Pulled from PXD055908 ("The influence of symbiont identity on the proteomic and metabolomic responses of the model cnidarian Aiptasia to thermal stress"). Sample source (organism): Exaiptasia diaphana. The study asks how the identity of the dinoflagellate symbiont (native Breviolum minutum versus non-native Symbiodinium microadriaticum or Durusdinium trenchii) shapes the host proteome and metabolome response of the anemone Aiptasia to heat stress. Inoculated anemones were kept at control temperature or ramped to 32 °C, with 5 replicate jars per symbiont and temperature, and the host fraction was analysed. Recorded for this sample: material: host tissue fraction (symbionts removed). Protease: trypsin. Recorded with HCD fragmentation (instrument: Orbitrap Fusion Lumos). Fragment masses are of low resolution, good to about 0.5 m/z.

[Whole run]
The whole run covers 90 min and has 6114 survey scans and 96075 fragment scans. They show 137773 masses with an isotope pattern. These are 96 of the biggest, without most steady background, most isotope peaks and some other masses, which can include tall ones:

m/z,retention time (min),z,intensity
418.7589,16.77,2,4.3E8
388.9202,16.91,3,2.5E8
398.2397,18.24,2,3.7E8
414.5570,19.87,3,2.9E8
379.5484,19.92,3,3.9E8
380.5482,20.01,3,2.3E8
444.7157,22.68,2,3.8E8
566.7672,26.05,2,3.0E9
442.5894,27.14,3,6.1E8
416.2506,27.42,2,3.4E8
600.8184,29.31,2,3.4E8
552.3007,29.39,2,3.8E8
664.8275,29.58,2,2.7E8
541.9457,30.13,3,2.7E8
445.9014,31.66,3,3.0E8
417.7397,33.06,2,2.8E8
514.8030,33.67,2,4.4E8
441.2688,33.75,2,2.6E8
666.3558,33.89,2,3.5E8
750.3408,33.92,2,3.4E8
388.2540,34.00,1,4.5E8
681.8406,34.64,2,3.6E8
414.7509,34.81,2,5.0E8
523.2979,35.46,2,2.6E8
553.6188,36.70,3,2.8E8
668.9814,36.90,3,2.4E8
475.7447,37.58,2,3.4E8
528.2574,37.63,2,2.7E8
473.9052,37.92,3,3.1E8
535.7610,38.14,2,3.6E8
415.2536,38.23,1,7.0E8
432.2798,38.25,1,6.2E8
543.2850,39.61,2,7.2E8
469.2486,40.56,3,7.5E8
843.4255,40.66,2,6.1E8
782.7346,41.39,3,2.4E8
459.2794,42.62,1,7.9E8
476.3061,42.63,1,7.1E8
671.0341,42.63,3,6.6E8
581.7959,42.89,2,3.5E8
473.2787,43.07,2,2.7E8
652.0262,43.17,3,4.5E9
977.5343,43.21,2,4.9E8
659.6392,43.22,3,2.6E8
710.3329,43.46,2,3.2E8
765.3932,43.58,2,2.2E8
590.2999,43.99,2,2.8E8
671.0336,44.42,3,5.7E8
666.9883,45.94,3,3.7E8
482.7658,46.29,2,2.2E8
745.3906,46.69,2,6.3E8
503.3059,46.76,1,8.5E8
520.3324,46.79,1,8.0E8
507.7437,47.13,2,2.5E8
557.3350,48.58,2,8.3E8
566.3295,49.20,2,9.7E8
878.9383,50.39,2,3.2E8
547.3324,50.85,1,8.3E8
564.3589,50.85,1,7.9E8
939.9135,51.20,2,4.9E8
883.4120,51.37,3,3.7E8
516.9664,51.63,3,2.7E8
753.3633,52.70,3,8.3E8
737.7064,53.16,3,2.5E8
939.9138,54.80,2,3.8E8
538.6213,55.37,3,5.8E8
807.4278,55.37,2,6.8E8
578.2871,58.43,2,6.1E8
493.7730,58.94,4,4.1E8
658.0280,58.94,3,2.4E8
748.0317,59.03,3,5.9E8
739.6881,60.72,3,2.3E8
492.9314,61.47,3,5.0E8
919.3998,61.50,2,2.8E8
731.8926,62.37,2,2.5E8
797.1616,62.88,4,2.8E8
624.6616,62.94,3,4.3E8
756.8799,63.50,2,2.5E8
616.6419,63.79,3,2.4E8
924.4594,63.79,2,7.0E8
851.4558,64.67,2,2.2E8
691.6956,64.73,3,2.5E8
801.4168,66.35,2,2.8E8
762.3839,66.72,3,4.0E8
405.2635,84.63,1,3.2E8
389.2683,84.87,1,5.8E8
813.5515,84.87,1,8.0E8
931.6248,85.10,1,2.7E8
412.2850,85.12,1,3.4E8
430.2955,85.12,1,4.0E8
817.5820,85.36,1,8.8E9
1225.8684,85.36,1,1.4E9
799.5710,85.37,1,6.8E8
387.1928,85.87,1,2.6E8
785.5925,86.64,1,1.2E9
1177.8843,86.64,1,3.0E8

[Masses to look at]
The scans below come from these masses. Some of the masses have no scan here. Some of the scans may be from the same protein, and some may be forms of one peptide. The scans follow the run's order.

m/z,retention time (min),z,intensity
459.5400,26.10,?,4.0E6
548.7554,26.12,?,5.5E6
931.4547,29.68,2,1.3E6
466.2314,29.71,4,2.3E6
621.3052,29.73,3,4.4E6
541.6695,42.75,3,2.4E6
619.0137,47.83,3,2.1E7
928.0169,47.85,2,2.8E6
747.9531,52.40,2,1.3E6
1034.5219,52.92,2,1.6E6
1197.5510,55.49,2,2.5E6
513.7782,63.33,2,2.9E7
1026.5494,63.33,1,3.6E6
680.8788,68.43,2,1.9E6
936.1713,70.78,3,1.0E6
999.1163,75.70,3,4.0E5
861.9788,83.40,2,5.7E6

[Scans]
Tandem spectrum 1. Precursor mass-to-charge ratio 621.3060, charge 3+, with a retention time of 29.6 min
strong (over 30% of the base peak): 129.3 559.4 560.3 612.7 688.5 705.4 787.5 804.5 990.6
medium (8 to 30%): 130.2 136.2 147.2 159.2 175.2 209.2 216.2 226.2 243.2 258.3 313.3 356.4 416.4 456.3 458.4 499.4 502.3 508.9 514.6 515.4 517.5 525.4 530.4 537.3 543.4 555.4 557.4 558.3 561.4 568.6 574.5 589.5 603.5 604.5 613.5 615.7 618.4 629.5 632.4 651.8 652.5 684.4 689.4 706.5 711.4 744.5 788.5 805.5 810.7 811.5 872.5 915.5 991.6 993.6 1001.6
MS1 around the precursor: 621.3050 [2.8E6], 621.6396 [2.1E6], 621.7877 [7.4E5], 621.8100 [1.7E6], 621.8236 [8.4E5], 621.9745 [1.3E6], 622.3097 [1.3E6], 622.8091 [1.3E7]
Top hit: NKDSDPSKWVSSDQLR
ID confidence: 0.99
Source protein: Enolase (A0A913XT75)
Peak identities:
y1: 175.2
y3: 416.4
y5: 618.4
y6: 705.4
y7: 804.5
y8: 990.6
y10(2+): 603.5
y14(2+): 810.7
b2: 243.2
b8: 872.5
b2-NH3: 226.2
y7-NH3 or b14(2+): 787.5
p-H2O(3+): 615.7
imm(W): 159.2
y6+i: 706.5
y7+i: 805.5
y8+i: 991.6

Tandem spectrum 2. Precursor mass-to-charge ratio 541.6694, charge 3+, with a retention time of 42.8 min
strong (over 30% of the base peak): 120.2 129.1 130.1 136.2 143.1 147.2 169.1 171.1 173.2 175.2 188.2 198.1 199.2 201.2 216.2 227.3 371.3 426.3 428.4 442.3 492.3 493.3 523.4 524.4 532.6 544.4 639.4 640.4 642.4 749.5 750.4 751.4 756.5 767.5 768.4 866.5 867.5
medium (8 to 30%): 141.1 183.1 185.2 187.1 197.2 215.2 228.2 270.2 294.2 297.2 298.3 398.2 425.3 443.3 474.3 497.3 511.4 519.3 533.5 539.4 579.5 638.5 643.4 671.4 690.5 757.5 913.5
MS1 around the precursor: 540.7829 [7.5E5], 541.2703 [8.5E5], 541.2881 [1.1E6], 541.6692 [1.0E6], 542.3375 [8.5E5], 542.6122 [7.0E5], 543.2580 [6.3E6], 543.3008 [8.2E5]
Top hit: KLALLVTNQVTAPVR
ID confidence: 0.98
Source protein: glycogenin glucosyltransferase (A0A913XCN0)
Peak identities:
y1: 175.2
y3: 371.3
y4: 442.3
y6: 642.4
b4: 426.3
b5: 539.4
b5(2+): 270.2
b6: 638.5
y4-NH3: 425.3
a4: 398.2
a5: 511.4

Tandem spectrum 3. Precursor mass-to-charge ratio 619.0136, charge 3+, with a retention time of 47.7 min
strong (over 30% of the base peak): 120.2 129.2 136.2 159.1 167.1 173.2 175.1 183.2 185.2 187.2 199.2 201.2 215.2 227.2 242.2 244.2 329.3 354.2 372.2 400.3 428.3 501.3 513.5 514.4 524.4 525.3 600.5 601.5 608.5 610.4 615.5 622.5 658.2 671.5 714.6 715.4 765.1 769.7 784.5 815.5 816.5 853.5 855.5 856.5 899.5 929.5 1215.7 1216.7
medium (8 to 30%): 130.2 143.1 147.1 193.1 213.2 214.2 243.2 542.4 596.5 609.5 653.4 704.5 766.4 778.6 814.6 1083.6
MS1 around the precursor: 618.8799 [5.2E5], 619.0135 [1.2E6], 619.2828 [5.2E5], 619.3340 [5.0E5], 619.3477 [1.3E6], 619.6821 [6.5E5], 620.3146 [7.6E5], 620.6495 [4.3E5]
Top hit: VSIQIVGDDLTVTNPKR
ID confidence: 0.99
Source protein: Enolase (A0A913XT75)
Peak identities:
y1: 175.1
y3: 400.3
y4: 514.4
y5: 615.5
y7: 815.5
y11: 1215.7
y11(2+): 608.5
y12(2+): 658.2
y14(2+): 778.6
b2: 187.2
b4: 428.3
b13(2+): 671.5
a2: 159.1
y13(2+) or y6: 714.6
y7+i: 816.5
y11+i: 1216.7

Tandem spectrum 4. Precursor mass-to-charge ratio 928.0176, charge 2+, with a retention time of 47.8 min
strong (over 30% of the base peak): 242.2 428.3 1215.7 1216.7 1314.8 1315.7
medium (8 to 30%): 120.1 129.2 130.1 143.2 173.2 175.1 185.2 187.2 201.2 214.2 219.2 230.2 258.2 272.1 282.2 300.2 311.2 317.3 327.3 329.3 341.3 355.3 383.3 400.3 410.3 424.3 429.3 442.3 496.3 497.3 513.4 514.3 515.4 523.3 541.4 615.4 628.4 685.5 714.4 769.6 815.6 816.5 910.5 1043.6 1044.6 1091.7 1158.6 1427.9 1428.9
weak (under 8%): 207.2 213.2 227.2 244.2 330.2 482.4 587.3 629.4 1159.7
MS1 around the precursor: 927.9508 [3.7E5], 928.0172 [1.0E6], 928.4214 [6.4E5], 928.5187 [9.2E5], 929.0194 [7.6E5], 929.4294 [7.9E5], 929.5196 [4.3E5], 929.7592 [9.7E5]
Same neutral mass as scan 3, in a different charge state and at about the same time. Recurring here: that scan's b2, b4, y1, y3, y5, y7 and y11.
Top hit: VSIQIVGDDLTVTNPKR
ID confidence: 0.99
Source protein: Enolase (A0A913XT75)
Peak identities:
y1: 175.1
y3: 400.3
y5: 615.4
y7: 815.6
y9: 1043.6
y10: 1158.6
y11: 1215.7
y12: 1314.8
y13: 1427.9
b2: 187.2
b3: 300.2
b4: 428.3
b5: 541.4
y3-NH3: 383.3
y4-H2O: 496.3
y14-H2O(2+): 769.6
b3-H2O: 282.2
b4-H2O: 410.3
b5-H2O: 523.3
b9-NH3: 910.5
a5: 513.4
y6 or y13(2+): 714.4
b4+i: 429.3
y7+i: 816.5
y9+i: 1044.6
y10+i: 1159.7
y11+i: 1216.7
y12+i: 1315.7
y13+i: 1428.9

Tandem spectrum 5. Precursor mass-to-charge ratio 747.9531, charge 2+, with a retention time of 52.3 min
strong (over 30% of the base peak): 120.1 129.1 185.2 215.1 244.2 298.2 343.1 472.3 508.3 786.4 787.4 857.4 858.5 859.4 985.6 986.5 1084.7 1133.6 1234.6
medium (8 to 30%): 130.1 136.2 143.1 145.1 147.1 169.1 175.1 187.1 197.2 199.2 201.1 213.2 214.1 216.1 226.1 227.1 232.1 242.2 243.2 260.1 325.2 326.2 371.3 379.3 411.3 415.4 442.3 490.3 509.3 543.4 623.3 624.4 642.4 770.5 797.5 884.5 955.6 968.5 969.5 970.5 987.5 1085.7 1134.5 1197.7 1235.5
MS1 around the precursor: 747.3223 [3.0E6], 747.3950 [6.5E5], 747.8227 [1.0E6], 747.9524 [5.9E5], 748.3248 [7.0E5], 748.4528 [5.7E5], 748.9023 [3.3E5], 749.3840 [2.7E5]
Compared with scan 2, the neutral mass is about 128.09 Da lighter. The peaks in common include that scan's y1, y3, y4 and y6. Moved by the same mass: scan 2's b4 to 298.2 (b3 here), b5 to 411.3 (b4 here).
Top hit: LALLVTNQVTAPVR
ID confidence: 0.99
Source protein: glycogenin glucosyltransferase (A0A913XCN0)
Peak identities:
y1: 175.1
y3: 371.3
y4: 442.3
y5: 543.4
y6: 642.4
y7: 770.5
y8: 884.5
y9: 985.6
y10: 1084.7
y11: 1197.7
b2: 185.2
b3: 298.2
b4: 411.3
y9-NH3: 968.5
y10+i: 1085.7

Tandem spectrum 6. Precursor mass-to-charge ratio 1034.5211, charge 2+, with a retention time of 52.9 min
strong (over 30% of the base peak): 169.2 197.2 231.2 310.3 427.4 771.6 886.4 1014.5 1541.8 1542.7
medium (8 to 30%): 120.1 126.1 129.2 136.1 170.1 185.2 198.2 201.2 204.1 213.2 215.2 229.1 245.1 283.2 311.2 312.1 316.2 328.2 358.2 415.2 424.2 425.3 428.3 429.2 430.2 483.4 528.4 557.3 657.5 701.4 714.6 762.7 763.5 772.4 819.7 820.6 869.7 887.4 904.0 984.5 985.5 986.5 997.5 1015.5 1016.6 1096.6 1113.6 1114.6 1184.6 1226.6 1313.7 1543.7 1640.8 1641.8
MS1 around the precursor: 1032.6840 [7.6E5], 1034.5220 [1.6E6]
Top hit: LDEAVQGQNRDAEDVPVLV isolated at M+1
ID confidence: 0.99
Source protein: glycogenin glucosyltransferase (A0A913XCN0)
Peak identities:
y2: 231.2
y4: 427.4
b2: 229.1
b3: 358.2
b4: 429.2
b5: 528.4
b14: 1541.8
b14(2+): 771.6
b15: 1640.8
b16(2+): 869.7
y2-H2O: 213.2
a2: 201.2
b11 or y11: 1226.6
y4+i: 428.3
b4+i: 430.2
b14+i: 1542.7
b15+i: 1641.8

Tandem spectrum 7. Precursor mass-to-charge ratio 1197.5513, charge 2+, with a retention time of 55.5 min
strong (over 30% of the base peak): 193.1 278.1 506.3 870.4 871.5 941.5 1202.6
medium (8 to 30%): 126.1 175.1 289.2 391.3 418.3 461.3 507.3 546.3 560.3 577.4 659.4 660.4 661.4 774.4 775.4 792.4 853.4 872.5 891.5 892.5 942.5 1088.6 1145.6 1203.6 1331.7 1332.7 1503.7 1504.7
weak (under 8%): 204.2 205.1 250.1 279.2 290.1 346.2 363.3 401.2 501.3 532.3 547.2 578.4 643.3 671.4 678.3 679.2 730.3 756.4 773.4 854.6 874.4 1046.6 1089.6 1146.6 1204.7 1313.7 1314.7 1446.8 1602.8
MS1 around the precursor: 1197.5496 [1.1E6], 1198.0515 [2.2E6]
Top hit: [+57.0215]-YGIDATNVGDEGGFAPNIQENR
ID confidence: 0.70
Source protein: Enolase (A0A913XT75), if the peptide is right
Peak identities:
y1: 175.1
y2: 289.2
y3: 418.3
y4: 546.3
y5: 659.4
y6: 773.4
y7: 870.4
y8: 941.5
y9: 1088.6
y10: 1145.6
y11: 1202.6
y12: 1331.7
y13: 1446.8
y14: 1503.7
y15: 1602.8
b2: 278.1
b3: 391.3
b4: 506.3
b5: 577.4
b6: 678.3
b7: 792.4
b8: 891.5
y3-NH3: 401.2
y6-NH3: 756.4
y7-NH3: 853.4
y12-H2O: 1313.7
b5-NH3: 560.3
b6-H2O: 660.4
b7-H2O: 774.4
b8-NH3: 874.4
b10-NH3: 1046.6
a1: 193.1
a2: 250.1
a3: 363.3
b4+i: 507.3
y4+i: 547.2
b5+i: 578.4
b6-H2O+i: 661.4
y7-NH3+i: 854.6
y7+i: 871.5
b8+i: 892.5
y8+i: 942.5
y9+i: 1089.6
y10+i: 1146.6
y11+i: 1203.6
y12+i: 1332.7
y14+i: 1504.7

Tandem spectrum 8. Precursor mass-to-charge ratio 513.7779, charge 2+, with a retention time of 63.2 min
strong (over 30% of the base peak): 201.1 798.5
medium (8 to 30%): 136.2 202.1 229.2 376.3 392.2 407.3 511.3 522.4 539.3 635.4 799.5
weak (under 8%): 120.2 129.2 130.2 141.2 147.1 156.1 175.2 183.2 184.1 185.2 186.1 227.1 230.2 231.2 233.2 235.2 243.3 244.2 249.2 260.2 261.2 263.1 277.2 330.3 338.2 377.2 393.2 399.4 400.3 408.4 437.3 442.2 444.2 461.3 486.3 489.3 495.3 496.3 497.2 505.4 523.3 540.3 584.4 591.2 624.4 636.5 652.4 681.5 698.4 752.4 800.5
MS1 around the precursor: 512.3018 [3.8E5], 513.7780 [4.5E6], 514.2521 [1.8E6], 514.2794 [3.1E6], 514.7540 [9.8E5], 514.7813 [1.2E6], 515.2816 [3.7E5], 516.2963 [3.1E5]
Top hit: DIYLDFIK
ID confidence: 0.85
Source protein: Enolase (A0A913XT75)
Peak identities:
y1: 147.1
y2: 260.2
y3: 407.3
y4: 522.4
y5: 635.4
y6: 798.5
b2: 229.2
b3: 392.2
y1-H2O: 129.2
y2-NH3: 243.3
a2: 201.1
imm(F): 120.2
imm(Y): 136.2
b3+i: 393.2
y3+i: 408.4
y4+i: 523.3
y5+i: 636.5
y6+i: 799.5

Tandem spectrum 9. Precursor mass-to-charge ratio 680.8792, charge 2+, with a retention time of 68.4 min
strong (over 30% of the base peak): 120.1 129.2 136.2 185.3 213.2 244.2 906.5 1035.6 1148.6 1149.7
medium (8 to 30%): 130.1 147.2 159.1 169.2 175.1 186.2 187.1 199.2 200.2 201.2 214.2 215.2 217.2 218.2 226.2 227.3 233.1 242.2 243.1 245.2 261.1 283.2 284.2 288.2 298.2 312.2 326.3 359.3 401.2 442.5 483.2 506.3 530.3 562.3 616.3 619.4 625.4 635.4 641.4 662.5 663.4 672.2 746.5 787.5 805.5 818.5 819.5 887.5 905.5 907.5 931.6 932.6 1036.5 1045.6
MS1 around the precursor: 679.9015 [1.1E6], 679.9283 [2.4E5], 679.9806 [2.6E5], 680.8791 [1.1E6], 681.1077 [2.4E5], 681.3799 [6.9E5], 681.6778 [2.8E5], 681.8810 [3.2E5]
Top hit: VLLETWLFDPK
ID confidence: 0.99
Source protein: thiopurine S-methyltransferase (A0A913XT68)
Peak identities:
y1: 147.2
y2: 244.2
y3: 359.3
y4: 506.3
y5: 619.4
y6: 805.5
y7: 906.5
y8: 1035.6
y9: 1148.6
b2: 213.2
b3: 326.3
y1-H2O: 129.2
y2-H2O: 226.2
y6-H2O: 787.5
a2: 185.3
p-H2O(2+): 672.2
imm(F): 120.1
imm(W): 159.1
y7+i: 907.5
y8+i: 1036.5
y9+i: 1149.7

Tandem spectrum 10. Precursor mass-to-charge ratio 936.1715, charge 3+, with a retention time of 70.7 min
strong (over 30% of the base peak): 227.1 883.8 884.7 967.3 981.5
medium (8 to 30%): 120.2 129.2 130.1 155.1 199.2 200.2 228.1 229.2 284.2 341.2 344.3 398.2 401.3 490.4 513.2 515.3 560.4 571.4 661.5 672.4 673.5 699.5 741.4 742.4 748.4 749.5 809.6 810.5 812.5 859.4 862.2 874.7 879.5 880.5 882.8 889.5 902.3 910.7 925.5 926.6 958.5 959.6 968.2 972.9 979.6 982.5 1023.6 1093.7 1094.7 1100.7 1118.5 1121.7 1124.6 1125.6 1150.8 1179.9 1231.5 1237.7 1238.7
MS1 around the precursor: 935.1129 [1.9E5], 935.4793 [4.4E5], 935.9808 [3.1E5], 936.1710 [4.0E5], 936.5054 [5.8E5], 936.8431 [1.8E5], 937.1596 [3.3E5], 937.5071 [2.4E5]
Top hit: no reliable match

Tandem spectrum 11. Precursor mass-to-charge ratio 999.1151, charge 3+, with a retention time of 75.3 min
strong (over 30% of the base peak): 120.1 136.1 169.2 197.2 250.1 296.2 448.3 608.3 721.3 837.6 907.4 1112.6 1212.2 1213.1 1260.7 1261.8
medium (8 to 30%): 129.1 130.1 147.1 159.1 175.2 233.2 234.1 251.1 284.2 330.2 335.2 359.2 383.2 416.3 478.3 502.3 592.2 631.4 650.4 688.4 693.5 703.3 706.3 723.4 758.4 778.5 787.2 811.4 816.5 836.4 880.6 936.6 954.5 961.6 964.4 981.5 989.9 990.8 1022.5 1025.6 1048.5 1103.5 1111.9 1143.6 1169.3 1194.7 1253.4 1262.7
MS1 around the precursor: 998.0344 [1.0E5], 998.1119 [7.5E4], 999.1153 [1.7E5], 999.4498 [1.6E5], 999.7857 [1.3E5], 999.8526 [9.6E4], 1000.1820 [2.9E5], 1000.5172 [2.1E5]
Top hit: NYPVVSIEDAFDQDH[+57.0215]WDAWSDLTSK
ID confidence: 0.60
Competing matches: NYPVVSIEDAFDQD[+57.0215]HWDAWSDLTSK (prob. 0.05); NYPVVSIEDAFD[+57.0215]QDHWDAWSDLTSK (prob. 0.05)
These differ only in where the modification sits.
Source protein: Enolase (A0A913XT75), if the peptide is right
Peak identities, taking the likeliest candidate:
y1: 147.1
y2: 234.1
y3: 335.2
y4: 448.3
y6: 650.4
y7: 836.4
y8: 907.4
y9: 1022.5
y15(2+): 954.5
y16(2+): 989.9
y18(2+): 1111.9
y20(2+): 1212.2
y21(2+): 1261.8
y1-H2O: 129.1
y1-NH3: 130.1
a2: 250.1
imm(F): 120.1
imm(Y): 136.1
imm(W): 159.1

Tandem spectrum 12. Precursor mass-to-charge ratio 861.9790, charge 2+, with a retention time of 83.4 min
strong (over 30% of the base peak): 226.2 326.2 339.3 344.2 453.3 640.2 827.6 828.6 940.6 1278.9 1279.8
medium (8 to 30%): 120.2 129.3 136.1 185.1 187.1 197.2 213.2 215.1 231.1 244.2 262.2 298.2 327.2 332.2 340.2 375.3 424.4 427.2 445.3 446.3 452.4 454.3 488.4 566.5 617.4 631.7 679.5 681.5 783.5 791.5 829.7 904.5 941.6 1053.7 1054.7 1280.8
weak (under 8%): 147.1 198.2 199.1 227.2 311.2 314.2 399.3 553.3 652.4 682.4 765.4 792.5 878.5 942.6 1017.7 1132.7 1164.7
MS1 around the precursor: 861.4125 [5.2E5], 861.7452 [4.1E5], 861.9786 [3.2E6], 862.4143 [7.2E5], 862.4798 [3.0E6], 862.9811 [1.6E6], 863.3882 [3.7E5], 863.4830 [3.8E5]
Top hit: [+42.0106]-ATETPQLLPLELIDK
ID confidence: 0.99
Source protein: U6 snRNA-associated Sm-like protein LSm5 (LSM5, A0A913XKV9)
Peak identities:
y1: 147.1
y2: 262.2
y3: 375.3
y4: 488.4
y5: 617.4
y7: 827.6
y8: 940.6
y9: 1053.7
y11: 1278.9
y11(2+): 640.2
b2: 215.1
b3: 344.2
b4: 445.3
b7: 783.5
y1-H2O: 129.3
y2-H2O: 244.2
y10-NH3: 1164.7
y12-H2O(2+): 681.5
b2-H2O: 197.2
b3-H2O: 326.2
b4-H2O: 427.2
b6-H2O: 652.4
b7-H2O: 765.4
b8-H2O: 878.5
a2: 187.1
b4+i: 446.3
y7+i: 828.6
y8+i: 941.6
y9+i: 1054.7
y11+i: 1279.8

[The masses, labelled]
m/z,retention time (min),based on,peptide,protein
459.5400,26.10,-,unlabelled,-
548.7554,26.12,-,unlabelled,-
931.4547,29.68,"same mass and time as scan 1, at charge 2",NKDSDPSKWVSSDQLR,Enolase (A0A913XT75)
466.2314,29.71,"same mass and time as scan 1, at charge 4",NKDSDPSKWVSSDQLR,Enolase (A0A913XT75)
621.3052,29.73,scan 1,NKDSDPSKWVSSDQLR,Enolase (A0A913XT75)
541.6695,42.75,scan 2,KLALLVTNQVTAPVR,glycogenin glucosyltransferase (A0A913XCN0)
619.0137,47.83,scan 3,VSIQIVGDDLTVTNPKR,Enolase (A0A913XT75)
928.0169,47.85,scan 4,VSIQIVGDDLTVTNPKR,Enolase (A0A913XT75)
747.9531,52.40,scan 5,LALLVTNQVTAPVR,glycogenin glucosyltransferase (A0A913XCN0)
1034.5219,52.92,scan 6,LDEAVQGQNRDAEDVPVLV isolated at M+1,glycogenin glucosyltransferase (A0A913XCN0)
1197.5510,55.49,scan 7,[+57.0215]-YGIDATNVGDEGGFAPNIQENR (uncertain),"Enolase (A0A913XT75), if the peptide is right"
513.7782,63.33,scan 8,DIYLDFIK,Enolase (A0A913XT75)
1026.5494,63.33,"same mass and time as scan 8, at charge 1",DIYLDFIK,Enolase (A0A913XT75)
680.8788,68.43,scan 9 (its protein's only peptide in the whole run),VLLETWLFDPK,thiopurine S-methyltransferase (A0A913XT68) (rests on one peptide)
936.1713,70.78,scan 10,unlabelled,-
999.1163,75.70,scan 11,NYPVVSIEDAFDQDH[+57.0215]WDAWSDLTSK (uncertain),"Enolase (A0A913XT75), if the peptide is right"
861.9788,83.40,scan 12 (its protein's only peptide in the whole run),[+42.0106]-ATETPQLLPLELIDK,LSM5 (rests on one peptide)

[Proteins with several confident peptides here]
- Scans 1, 3, 4 and 8: 3 peptides of Enolase (A0A913XT75). These scans cover residues 307-330 and 356-372 of its 478 residues. Scans 7 and 11 may belong here too.
- Scans 2, 5 and 6: 3 peptides of glycogenin glucosyltransferase (A0A913XCN0). These scans cover residues 39-53 and 417-435 of its 435 residues.